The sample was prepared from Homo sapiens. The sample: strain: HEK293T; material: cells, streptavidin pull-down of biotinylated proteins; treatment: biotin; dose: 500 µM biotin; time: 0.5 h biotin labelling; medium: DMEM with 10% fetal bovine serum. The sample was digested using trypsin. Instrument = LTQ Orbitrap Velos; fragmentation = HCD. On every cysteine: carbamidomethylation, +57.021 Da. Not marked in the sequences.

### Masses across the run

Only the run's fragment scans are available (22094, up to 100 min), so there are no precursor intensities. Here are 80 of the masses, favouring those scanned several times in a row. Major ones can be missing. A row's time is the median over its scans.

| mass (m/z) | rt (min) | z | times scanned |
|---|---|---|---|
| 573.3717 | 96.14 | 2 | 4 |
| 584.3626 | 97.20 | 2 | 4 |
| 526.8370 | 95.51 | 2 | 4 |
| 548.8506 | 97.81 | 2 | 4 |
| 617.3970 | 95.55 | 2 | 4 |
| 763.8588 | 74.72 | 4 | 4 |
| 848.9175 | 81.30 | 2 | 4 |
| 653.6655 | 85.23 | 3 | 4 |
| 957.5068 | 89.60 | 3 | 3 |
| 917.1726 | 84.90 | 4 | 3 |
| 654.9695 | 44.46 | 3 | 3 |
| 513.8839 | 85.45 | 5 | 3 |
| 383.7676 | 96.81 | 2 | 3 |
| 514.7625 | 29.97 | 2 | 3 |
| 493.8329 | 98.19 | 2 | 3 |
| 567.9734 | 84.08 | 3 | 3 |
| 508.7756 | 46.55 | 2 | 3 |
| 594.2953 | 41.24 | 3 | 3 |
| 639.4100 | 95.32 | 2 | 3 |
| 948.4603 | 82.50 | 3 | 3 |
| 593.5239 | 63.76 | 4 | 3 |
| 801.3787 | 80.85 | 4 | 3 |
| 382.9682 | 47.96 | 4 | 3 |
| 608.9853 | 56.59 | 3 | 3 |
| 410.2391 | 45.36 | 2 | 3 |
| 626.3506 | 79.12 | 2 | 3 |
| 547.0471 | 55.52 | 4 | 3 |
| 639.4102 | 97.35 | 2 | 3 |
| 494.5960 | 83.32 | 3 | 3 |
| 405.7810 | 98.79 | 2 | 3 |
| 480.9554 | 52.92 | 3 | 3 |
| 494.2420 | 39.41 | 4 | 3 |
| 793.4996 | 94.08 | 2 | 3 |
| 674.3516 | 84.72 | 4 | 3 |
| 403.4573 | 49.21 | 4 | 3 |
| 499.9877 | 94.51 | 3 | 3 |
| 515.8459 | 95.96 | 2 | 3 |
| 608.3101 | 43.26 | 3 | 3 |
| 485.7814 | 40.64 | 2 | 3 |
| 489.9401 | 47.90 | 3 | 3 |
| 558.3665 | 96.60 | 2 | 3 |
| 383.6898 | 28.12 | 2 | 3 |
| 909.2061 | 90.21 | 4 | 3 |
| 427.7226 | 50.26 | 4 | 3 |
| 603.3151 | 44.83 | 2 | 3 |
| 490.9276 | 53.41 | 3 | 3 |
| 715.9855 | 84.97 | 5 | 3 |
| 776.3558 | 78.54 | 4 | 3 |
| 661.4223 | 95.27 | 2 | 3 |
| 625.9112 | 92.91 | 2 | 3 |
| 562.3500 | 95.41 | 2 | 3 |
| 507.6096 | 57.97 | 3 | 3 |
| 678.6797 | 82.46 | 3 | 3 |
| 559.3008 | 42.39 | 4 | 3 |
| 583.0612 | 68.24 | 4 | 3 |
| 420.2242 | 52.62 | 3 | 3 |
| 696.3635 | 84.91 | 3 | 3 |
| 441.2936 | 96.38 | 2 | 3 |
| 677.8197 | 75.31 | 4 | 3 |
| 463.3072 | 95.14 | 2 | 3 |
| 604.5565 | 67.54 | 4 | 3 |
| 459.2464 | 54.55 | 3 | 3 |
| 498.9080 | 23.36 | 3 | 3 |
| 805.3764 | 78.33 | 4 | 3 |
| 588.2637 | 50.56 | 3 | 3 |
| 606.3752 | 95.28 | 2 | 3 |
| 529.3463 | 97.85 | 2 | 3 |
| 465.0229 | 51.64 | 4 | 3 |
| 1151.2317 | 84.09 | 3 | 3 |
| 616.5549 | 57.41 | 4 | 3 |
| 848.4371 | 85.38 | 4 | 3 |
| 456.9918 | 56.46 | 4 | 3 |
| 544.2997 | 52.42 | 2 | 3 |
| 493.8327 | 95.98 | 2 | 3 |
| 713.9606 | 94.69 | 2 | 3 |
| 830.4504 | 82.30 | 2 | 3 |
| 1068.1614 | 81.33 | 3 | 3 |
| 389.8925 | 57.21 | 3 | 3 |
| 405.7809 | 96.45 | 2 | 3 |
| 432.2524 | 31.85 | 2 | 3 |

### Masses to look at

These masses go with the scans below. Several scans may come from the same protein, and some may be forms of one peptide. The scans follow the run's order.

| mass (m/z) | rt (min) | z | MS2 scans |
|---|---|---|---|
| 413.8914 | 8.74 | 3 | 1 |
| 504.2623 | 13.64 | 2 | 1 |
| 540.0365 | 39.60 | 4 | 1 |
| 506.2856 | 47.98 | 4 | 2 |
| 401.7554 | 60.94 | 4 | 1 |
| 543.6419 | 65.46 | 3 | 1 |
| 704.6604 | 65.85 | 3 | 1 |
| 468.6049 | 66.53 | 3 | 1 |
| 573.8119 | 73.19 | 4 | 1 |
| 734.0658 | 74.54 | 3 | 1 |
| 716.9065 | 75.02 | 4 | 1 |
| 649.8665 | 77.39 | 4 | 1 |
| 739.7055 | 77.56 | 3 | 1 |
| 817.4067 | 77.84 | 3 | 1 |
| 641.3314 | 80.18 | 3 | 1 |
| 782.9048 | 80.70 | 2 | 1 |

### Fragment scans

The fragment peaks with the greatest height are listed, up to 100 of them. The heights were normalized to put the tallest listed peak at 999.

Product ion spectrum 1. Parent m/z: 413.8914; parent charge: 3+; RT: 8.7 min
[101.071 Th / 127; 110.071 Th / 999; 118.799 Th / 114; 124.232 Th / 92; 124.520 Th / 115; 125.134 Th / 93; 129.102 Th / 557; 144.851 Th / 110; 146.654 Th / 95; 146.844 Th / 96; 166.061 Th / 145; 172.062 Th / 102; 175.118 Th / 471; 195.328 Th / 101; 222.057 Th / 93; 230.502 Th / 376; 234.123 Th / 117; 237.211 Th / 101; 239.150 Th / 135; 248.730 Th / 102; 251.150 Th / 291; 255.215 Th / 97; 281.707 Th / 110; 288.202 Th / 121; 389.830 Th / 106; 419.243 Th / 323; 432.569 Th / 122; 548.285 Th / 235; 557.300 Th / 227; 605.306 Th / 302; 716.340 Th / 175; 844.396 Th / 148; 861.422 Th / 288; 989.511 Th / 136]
Likeliest peptide: LHKQQGEMLR 99%
From: Zinc finger protein 318 (ZNF318, Q5VUA4)
Interpreted peaks:
101.07: imm Q
110.07: imm H
175.12: y1
251.15: b2
288.20: y2
419.24: y3
548.29: y4
605.31: y5
716.34: y6-NH3
844.40: y7-NH3
861.42: y7
989.51: y8

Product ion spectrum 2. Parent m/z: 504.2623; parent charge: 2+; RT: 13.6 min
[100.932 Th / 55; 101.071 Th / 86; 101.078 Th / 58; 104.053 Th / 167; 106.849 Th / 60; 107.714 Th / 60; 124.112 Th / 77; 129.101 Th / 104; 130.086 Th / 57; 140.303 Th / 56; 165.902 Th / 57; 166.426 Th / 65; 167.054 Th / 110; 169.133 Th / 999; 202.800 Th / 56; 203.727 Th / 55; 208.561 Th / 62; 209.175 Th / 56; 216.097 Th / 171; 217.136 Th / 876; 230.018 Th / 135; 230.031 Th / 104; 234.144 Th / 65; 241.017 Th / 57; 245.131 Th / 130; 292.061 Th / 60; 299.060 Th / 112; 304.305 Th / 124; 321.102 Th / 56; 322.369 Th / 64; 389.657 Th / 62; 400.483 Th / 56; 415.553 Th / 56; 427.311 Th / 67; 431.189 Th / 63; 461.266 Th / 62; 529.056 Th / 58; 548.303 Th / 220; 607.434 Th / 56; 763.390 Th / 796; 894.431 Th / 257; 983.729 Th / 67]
Likeliest peptide: IMSQSQVSK 99%
From: Double-strand break repair protein MRE11 (MRE11, P49959)
Interpreted peaks:
101.07: imm Q
104.05: imm M
129.10: y1-H2O
130.09: y1-NH3
216.10: internal SQ
217.14: a2
234.14: y2
245.13: b2
431.19: internal SQSQ
461.27: y4
548.30: y5
763.39: y7
894.43: y8

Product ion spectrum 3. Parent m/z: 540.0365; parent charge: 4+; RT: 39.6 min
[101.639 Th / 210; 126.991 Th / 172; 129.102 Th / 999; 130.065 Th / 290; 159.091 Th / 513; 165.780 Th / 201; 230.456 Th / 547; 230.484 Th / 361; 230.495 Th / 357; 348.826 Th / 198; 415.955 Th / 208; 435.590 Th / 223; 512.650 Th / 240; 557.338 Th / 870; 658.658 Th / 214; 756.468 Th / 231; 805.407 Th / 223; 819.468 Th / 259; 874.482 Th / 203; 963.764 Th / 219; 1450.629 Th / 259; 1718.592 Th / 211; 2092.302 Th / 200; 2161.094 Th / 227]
Likeliest peptide: no reliable match

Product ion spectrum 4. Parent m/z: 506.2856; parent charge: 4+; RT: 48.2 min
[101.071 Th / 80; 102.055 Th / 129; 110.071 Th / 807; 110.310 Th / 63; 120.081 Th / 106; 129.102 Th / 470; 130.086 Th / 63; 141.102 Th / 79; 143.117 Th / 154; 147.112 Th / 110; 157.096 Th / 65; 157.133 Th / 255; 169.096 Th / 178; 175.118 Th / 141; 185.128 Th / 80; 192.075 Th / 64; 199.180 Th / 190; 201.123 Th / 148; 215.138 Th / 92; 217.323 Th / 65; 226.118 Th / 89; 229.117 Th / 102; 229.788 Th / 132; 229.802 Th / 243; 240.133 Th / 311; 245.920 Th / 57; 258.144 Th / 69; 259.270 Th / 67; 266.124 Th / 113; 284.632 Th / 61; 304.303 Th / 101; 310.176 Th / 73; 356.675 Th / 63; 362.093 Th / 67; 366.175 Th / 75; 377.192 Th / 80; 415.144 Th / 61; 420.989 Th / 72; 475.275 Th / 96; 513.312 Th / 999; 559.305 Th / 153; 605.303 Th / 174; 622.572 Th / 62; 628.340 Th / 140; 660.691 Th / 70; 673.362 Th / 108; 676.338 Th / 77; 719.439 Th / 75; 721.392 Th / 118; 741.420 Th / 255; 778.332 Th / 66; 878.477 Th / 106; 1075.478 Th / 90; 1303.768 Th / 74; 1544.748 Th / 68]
Likeliest peptide: HQKVVEIAPAAHLDPQLR 90%
From: Pyruvate carboxylase, mitochondrial (PC, P11498)
Interpreted peaks:
101.07: imm Q
102.06: imm E
110.07: imm H
175.12: y1
240.13: internal APA
266.12: b2
366.18: internal HLD
377.19: b3-NH3
475.28: b4-H2O
513.31: y4
559.31: y10^2
605.30: internal PAAHLD
628.34: y5
721.39: b6
741.42: y6
878.48: y7

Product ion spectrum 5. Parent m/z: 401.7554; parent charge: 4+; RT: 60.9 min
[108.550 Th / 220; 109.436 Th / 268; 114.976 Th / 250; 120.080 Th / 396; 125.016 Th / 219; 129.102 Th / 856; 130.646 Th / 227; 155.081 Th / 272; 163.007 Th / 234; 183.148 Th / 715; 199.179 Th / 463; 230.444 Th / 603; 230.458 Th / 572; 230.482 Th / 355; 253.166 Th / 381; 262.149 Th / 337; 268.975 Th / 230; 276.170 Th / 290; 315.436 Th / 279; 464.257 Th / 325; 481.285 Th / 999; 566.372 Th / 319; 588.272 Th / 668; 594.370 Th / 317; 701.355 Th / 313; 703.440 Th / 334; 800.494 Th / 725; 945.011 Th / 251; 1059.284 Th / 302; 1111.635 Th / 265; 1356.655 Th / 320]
Likeliest peptide: IRPNLPIPSTVLRK 90%
From: Zinc finger protein 318 (ZNF318, Q5VUA4)
Interpreted peaks:
129.10: y1-H2O
253.17: b2-NH3
464.26: b4-NH3
481.29: b4
594.37: b5
703.44: y6
800.49: y7

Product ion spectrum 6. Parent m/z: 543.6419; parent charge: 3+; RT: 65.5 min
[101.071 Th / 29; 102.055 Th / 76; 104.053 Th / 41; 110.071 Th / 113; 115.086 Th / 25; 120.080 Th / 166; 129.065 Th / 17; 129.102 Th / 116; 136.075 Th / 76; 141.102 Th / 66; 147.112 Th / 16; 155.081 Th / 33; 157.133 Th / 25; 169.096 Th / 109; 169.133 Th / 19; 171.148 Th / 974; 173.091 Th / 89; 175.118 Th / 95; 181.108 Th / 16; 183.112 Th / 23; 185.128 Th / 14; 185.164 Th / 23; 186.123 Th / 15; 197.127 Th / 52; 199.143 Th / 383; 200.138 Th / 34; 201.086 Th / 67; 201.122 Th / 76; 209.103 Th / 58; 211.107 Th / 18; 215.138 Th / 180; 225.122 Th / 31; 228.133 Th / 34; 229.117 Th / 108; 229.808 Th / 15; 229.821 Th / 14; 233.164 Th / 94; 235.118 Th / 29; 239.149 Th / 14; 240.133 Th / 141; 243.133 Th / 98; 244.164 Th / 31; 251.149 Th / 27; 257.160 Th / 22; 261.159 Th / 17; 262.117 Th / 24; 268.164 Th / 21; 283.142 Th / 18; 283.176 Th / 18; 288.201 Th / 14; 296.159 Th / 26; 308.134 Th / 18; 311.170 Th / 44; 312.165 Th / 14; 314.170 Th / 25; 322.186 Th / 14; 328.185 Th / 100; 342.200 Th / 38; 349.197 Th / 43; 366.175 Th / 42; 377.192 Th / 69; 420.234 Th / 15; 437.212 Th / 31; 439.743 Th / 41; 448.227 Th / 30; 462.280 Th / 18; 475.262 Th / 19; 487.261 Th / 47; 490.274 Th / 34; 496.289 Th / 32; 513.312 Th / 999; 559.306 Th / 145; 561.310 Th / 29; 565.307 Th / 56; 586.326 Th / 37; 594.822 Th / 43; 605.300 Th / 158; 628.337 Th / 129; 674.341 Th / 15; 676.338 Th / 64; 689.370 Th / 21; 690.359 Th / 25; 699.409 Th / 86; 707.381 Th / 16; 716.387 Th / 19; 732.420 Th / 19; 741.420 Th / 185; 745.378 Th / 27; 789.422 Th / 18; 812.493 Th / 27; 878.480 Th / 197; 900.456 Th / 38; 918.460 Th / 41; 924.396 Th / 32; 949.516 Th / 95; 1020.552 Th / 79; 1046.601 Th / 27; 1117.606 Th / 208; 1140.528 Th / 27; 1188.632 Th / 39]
Compared with scan 4, the neutral mass is about 393.21 Da lighter. Recurring here: that scan's y1, y4, y5, y6, y7 and y10^2. Shifted by that mass: that scan's b6 to 328.19 (b3 here).
Likeliest peptide: VVEIAPAAHLDPQLR 99%
From: Pyruvate carboxylase, mitochondrial (PC, P11498)
Interpreted peaks:
101.07: imm Q
102.06: imm E
110.07: imm H
141.10: internal AP-CO
157.13: internal IA-CO
169.10: internal AP
171.15: a2
175.12: y1
181.11: internal AH-CO
185.13: internal IA
199.14: b2
201.12: internal VE-CO
209.10: internal AH
211.11: internal VE-H2O
215.14: internal EI-CO
225.12: internal EI-H2O
229.12: internal VE
240.13: internal APA
243.13: internal EI
251.15: internal HL
257.16: y4^2
288.20: y2
296.16: internal EIA-H2O
311.17: internal APAA
314.17: internal EIA
322.19: internal AHL
328.19: b3
342.20: internal VEI
366.18: internal HLD
377.19: internal PAAH
437.21: internal AHLD
439.74: y7^2
475.26: y8^2
490.27: internal PAAHL
496.29: y4-NH3
513.31: y4
559.31: y10^2
594.82: y11^2
605.30: internal PAAHLD
628.34: y5
741.42: y6
878.48: y7
949.52: y8
1020.55: y9
1117.61: y10
1188.63: y11
Likely interfering peptide: AEVQKLQMEAPHIIVGTPGR [z=4] - b2 201.09, y5 487.26, y6 586.33, y7 699.41, y8 812.49, y10 1046.60

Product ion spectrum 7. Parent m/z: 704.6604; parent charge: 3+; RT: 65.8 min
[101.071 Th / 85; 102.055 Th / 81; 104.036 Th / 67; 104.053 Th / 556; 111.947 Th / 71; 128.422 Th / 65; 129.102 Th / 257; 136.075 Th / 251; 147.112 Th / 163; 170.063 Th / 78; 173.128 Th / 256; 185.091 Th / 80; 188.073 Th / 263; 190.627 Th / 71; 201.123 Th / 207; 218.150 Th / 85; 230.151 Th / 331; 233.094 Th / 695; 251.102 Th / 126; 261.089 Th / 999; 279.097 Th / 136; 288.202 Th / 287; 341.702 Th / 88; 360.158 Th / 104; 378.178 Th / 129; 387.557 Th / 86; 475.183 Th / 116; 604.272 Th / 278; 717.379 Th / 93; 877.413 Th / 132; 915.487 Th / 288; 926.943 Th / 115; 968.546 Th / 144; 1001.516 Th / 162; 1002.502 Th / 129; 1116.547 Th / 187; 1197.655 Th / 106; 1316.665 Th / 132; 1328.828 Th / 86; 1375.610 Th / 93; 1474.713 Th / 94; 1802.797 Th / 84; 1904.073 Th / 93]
Likeliest peptide: MEVDYSATVDQRLPECAK 99%
From: 26S proteasome non-ATPase regulatory subunit 12 (PSMD12, O00232)
Interpreted peaks:
101.07: imm Q
102.06: imm E
104.05: imm M
129.10: y1-H2O
136.08: imm Y
147.11: y1
201.12: y2-NH3
218.15: y2
233.09: a2
251.10: internal YS
261.09: b2
279.10: internal DY
360.16: b3
378.18: y3
475.18: b4
604.27: y5
1001.52: y8
1116.55: y9
1316.67: y11
1474.71: y13

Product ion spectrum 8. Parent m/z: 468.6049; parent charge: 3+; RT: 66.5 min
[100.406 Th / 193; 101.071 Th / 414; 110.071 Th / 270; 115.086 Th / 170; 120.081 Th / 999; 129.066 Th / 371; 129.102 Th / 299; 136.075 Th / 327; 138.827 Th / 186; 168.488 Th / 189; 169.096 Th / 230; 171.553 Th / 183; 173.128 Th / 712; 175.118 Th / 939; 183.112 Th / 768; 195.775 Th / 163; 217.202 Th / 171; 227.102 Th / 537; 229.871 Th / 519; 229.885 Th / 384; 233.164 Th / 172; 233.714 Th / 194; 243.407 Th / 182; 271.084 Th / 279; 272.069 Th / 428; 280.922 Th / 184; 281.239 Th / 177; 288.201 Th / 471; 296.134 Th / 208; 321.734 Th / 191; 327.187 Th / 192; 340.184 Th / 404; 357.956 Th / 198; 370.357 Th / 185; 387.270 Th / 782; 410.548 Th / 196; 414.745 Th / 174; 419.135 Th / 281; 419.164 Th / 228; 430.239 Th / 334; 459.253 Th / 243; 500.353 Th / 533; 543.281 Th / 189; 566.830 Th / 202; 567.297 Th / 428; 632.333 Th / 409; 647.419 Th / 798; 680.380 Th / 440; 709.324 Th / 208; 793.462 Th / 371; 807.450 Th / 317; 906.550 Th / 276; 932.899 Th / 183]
Likeliest peptide: ISAPELLLHSPAR 99%
From: Zinc finger protein 318 (ZNF318, Q5VUA4)
Interpreted peaks:
110.07: imm H
173.13: a2
175.12: y1
183.11: b2-H2O
340.18: internal PEL
430.24: y4
566.83: y10^2
567.30: y5
680.38: y6
793.46: y7
906.55: y8

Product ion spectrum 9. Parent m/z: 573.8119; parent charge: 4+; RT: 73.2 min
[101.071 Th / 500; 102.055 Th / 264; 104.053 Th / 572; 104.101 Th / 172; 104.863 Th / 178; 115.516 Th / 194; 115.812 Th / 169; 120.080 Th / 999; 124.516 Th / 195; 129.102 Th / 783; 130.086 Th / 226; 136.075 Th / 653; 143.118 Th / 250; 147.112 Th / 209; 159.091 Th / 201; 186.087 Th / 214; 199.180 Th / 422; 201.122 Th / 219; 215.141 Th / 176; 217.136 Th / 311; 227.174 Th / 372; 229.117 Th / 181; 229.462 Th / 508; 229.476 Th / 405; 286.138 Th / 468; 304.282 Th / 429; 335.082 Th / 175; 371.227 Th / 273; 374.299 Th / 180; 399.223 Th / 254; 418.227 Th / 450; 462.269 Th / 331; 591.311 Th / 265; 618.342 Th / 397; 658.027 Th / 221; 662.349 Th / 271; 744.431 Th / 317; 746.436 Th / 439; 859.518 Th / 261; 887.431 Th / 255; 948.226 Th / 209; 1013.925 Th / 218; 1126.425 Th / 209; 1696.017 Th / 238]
Likeliest peptide: KAYVEANQMLGDLIKVTPSSK 90%
From: Pyruvate carboxylase, mitochondrial (PC, P11498)
Interpreted peaks:
101.07: imm Q
102.06: imm E
104.05: imm M
129.10: y1-H2O
130.09: y1-NH3
136.08: imm Y
147.11: y1
286.14: internal LGD
399.22: internal LGDL
418.23: y4
462.27: b4
591.31: b5
618.34: y6
658.03: b18^3
662.35: b6
746.44: y7
859.52: y8
887.43: b8-NH3

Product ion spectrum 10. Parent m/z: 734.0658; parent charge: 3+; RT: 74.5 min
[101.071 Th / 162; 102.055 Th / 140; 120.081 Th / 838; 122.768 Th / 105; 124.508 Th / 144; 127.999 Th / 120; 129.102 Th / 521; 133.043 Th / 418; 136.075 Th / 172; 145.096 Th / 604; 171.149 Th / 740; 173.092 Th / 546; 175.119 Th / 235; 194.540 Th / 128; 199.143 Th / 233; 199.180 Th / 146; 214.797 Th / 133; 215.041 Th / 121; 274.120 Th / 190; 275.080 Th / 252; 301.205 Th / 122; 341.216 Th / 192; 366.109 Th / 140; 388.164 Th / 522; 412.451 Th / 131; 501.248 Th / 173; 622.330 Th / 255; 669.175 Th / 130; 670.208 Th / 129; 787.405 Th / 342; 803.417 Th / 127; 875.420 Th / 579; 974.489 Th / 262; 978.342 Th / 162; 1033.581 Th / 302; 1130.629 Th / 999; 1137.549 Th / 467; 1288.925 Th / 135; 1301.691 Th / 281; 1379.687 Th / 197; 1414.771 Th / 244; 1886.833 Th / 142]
Likeliest peptide: TAICNLILGNPPSKVYGNIR 90%
From: RNA-binding protein PNO1 (PNO1, Q9NRX1)
Interpreted peaks:
133.04: imm C(cam)
136.08: imm Y
145.10: a2
173.09: b2
175.12: y1
341.22: internal NLI
388.16: internal ICN
501.25: internal ICNL
622.33: y5
1033.58: y9
1130.63: y10
1301.69: y12
1414.77: y13

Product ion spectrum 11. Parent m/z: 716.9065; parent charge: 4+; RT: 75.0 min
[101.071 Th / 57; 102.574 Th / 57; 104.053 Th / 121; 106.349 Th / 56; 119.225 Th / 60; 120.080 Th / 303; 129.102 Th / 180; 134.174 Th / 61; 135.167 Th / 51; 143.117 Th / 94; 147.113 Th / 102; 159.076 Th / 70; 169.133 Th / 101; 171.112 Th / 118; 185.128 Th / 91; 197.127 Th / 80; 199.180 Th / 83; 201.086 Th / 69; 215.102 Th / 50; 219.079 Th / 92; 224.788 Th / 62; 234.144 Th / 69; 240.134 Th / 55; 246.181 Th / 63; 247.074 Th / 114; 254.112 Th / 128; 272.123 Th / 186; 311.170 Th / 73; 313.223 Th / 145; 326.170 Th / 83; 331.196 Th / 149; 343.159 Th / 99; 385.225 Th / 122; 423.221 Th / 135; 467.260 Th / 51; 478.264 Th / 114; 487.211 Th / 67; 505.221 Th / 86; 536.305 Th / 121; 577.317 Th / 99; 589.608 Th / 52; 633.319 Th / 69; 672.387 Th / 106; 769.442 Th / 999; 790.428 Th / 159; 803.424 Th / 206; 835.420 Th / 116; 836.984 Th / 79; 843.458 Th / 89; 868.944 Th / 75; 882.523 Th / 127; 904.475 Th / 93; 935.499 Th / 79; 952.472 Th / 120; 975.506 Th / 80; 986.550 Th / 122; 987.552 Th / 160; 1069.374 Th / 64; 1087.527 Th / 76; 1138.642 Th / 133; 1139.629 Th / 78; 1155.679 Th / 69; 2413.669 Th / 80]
Likeliest peptide: SSGTTAKPLPVVKESSADLLLPPDIISK via the M+1 peak 90%
From: Zinc finger protein 318 (ZNF318, Q5VUA4)
Interpreted peaks:
129.10: y1-H2O
147.11: y1
234.14: y2
326.17: internal PDI
385.23: y7^2
423.22: internal LPPD
487.21: b6-H2O
505.22: b6
536.31: internal PPDII
633.32: b7
672.39: y6
769.44: y7
790.43: y15-H2O^2
843.46: b9
882.52: y8
1138.64: b12

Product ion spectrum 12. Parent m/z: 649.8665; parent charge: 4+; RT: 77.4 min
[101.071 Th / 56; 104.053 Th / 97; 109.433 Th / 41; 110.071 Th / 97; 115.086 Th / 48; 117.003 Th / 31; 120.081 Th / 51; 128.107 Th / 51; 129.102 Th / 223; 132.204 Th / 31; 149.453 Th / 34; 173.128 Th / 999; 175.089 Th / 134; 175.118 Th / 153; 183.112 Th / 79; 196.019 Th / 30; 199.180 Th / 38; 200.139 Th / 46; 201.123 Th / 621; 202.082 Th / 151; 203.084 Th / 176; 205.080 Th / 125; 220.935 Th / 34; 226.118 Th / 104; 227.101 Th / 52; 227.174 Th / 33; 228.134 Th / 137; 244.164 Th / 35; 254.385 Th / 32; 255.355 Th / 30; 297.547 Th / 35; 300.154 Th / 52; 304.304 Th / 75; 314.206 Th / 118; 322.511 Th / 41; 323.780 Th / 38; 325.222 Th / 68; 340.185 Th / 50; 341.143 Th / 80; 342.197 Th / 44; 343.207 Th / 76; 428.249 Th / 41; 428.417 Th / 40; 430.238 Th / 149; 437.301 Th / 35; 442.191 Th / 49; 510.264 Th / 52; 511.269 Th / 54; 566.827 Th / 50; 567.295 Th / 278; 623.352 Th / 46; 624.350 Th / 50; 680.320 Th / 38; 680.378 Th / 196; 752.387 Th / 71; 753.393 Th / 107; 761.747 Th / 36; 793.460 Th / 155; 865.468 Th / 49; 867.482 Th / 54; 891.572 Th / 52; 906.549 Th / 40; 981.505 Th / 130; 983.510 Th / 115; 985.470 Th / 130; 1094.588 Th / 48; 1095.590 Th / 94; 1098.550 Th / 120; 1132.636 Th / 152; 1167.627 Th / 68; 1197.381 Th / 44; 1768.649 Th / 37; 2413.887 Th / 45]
Compared with scan 8, this peptide measures about 1192.64 Da heavier. Shared peaks include scan 8's y1, y4, y5, y6, y7, y8 and y10^2.
Likeliest peptide: SLLNPQDTPVKISAPELLLHSPAR 90%
From: Zinc finger protein 318 (ZNF318, Q5VUA4)
Interpreted peaks:
101.07: imm Q
110.07: imm H
173.13: a2
175.12: y1
183.11: b2-H2O
199.18: internal LL-CO
200.14: internal LN-CO
201.12: b2
226.12: internal PQ
227.10: internal PE
227.17: internal LL
228.13: internal LN
314.21: b3
325.22: internal PVK
340.19: internal PEL
341.14: internal PQD
343.21: y3
428.25: b4
430.24: y4
442.19: internal PQDT
566.83: y10^2
567.30: y5
680.38: y6
761.75: y21^3
793.46: y7
906.55: y8
1132.64: y10
1167.63: b22-NH3^2
Likely interfering peptide: MALDIEIATYR [z=2] - b2 203.08, y4 510.26, y5 623.35, y6 752.39, y7 865.47

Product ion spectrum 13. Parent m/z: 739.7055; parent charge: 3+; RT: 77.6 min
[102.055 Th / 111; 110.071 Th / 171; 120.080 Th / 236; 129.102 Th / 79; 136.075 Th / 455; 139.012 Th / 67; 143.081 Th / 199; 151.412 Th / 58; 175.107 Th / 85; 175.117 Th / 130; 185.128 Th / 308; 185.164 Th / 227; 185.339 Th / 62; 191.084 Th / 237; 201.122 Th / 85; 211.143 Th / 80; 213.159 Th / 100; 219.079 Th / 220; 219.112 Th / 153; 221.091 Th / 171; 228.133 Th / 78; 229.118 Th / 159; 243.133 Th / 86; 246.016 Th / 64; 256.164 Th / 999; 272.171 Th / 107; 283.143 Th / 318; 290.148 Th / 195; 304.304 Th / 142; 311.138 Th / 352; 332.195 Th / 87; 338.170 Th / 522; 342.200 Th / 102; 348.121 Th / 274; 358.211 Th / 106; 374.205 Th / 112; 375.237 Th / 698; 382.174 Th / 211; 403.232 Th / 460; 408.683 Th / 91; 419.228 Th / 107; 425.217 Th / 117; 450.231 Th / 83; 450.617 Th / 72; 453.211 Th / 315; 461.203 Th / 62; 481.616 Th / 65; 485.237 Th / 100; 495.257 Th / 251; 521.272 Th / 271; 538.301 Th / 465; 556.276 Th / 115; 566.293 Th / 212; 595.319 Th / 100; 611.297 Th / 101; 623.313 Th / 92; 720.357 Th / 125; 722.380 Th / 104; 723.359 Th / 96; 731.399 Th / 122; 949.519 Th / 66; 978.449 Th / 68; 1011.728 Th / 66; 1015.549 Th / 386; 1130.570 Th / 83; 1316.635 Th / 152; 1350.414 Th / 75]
Likeliest peptide: SMEIEVLVDADPVVDSSQKR 90%
From: Cytosolic acyl coenzyme A thioester hydrolase (ACOT7, O00154)
Interpreted peaks:
102.06: imm E
175.12: y1
191.08: a2
219.08: b2
348.12: b3
461.20: b4
720.36: y6
1015.55: y9
1130.57: y10
1316.64: y12

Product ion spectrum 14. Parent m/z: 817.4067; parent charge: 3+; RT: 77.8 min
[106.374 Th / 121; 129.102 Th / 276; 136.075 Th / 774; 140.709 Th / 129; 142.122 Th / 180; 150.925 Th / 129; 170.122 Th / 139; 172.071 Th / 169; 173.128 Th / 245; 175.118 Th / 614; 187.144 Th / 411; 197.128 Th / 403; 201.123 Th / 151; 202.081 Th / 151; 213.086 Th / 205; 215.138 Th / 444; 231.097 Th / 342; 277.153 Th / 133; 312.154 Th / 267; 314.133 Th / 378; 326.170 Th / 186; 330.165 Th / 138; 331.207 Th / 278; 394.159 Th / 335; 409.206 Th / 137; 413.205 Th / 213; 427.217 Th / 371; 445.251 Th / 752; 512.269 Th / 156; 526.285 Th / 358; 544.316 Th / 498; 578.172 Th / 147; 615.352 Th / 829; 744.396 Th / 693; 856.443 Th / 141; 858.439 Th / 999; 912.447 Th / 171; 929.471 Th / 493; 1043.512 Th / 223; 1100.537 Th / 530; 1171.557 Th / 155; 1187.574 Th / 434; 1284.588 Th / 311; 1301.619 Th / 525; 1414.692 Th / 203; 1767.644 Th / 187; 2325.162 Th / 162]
Likeliest peptide: LTETVVTEYLNSGNANEAVNGVR 99%
From: Eukaryotic translation initiation factor 4 gamma 2 (EIF4G2, P78344)
Interpreted peaks:
136.08: imm Y
172.07: internal GN
173.13: internal TV-CO
175.12: y1
187.14: a2
197.13: b2-H2O
201.12: internal TV
202.08: internal NS
213.09: internal TE-H2O
215.14: b2
231.10: internal TE
277.15: internal YL
312.15: internal ETV-H2O
326.17: b3-H2O
330.17: internal ETV
331.21: y3
394.16: internal TEY
427.22: b4-H2O
445.25: y4
526.29: b5-H2O
544.32: y5
615.35: y6
744.40: y7
858.44: y8
912.45: y9-NH3
929.47: y9
1043.51: y10
1100.54: y11
1187.57: y12
1284.59: y13-NH3
1301.62: y13
1414.69: y14

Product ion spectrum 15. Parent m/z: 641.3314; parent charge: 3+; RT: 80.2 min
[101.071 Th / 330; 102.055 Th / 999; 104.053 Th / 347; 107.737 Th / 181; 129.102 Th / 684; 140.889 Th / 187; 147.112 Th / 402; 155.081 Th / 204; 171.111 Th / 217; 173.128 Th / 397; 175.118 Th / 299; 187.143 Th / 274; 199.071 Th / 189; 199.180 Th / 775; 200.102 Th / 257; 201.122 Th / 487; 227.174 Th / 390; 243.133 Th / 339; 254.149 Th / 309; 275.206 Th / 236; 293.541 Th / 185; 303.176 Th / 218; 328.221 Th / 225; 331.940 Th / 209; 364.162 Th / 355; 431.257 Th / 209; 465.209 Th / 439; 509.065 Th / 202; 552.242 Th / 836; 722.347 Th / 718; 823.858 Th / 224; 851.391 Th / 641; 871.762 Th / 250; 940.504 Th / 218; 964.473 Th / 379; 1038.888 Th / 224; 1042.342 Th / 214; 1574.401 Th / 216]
Likeliest peptide: IITLDTATEIEGLSTGCK 99%
From: Transcriptional regulator Kaiso (ZBTB33, Q86T24)
Interpreted peaks:
102.06: imm E
129.10: y1-H2O
147.11: y1
199.18: a2
227.17: b2
328.22: b3
364.16: y3
465.21: y4
552.24: y5
722.35: y7
851.39: y8
940.50: b9-H2O
964.47: y9

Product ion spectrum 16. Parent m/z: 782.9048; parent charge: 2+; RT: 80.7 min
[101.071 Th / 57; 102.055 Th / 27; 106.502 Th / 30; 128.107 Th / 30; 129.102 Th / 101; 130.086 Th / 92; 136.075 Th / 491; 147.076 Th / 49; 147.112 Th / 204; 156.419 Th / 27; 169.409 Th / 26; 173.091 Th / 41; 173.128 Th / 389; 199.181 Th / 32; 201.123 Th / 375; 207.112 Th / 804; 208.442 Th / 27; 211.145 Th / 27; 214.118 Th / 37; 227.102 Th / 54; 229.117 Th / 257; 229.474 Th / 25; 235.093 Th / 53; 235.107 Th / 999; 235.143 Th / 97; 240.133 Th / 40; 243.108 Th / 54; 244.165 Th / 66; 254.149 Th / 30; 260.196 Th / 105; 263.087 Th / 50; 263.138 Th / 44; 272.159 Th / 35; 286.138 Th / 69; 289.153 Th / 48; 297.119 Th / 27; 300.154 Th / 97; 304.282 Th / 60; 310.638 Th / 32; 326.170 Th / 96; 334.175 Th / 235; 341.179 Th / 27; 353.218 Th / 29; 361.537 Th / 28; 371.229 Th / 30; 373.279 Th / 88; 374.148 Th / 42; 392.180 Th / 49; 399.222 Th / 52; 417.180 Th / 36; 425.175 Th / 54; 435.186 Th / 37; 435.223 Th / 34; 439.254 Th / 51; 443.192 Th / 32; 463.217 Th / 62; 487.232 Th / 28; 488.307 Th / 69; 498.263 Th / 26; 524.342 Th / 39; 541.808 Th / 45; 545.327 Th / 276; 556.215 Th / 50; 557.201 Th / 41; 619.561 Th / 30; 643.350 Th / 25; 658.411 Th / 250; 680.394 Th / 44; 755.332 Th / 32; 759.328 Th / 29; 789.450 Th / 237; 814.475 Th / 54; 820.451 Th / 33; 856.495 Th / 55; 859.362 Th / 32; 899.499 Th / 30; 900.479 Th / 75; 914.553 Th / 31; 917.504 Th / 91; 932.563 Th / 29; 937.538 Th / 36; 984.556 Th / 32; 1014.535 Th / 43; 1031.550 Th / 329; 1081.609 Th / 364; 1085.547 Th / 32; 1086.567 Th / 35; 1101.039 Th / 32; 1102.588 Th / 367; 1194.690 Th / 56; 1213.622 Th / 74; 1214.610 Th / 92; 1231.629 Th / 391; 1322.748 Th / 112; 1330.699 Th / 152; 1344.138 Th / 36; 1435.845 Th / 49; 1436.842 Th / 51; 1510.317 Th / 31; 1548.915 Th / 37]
Likeliest peptide: AYVEANQMLGDLIK 99%
From: Pyruvate carboxylase, mitochondrial (PC, P11498)
Interpreted peaks:
101.07: imm Q
102.06: imm E
129.10: y1-H2O
130.09: y1-NH3
136.08: imm Y
147.11: y1
201.12: internal VE-CO
207.11: a2
229.12: internal VE
235.11: b2
235.14: internal YV-CO
243.11: internal NQ
260.20: y2
263.14: internal YV
286.14: internal LGD
300.15: internal VEA
334.18: b3
373.28: y3
374.15: internal NQM
392.18: internal YVE
399.22: internal LGDL
417.18: internal MLGD
435.22: a4
463.22: b4
487.23: internal NQML
488.31: y4
545.33: y5
658.41: y6
759.33: b7-NH3
789.45: y7
899.50: y8-H2O
900.48: y8-NH3
917.50: y8
1031.55: y9
1102.59: y10
1213.62: y11-H2O
1214.61: y11-NH3
1231.63: y11
1330.70: y12

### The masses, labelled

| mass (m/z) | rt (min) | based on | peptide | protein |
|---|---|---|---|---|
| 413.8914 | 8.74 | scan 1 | LHKQQGEMLR | ZNF318 |
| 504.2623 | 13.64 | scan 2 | IMSQSQVSK | MRE11 |
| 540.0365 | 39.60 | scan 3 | unassigned | - |
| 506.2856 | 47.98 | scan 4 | HQKVVEIAPAAHLDPQLR | PC |
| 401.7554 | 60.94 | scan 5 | IRPNLPIPSTVLRK | ZNF318 |
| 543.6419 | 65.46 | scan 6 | VVEIAPAAHLDPQLR | PC |
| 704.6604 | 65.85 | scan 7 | MEVDYSATVDQRLPECAK | PSMD12 |
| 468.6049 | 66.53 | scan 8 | ISAPELLLHSPAR | ZNF318 |
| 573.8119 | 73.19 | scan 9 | KAYVEANQMLGDLIKVTPSSK | PC |
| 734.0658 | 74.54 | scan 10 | TAICNLILGNPPSKVYGNIR | PNO1 |
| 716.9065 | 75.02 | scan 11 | SSGTTAKPLPVVKESSADLLLPPDIISK via the M+1 peak | ZNF318 |
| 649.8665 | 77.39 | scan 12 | SLLNPQDTPVKISAPELLLHSPAR | ZNF318 |
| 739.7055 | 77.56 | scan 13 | SMEIEVLVDADPVVDSSQKR | ACOT7 |
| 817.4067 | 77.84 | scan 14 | LTETVVTEYLNSGNANEAVNGVR | EIF4G2 |
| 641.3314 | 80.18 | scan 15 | IITLDTATEIEGLSTGCK | ZBTB33 |
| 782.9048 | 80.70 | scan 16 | AYVEANQMLGDLIK | PC |

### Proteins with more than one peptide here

- Scans 1, 5, 8, 11 and 12: 5 peptides of Zinc finger protein 318 (ZNF318, Q5VUA4). These scans cover residues 919-928, 1348-1361, 1381-1408 and 1876-1899 of its 2279 residues.
- Scans 4, 6, 9 and 16: 4 peptides of Pyruvate carboxylase, mitochondrial (PC, P11498). These scans cover residues 271-288 and 892-912 of its 1178 residues.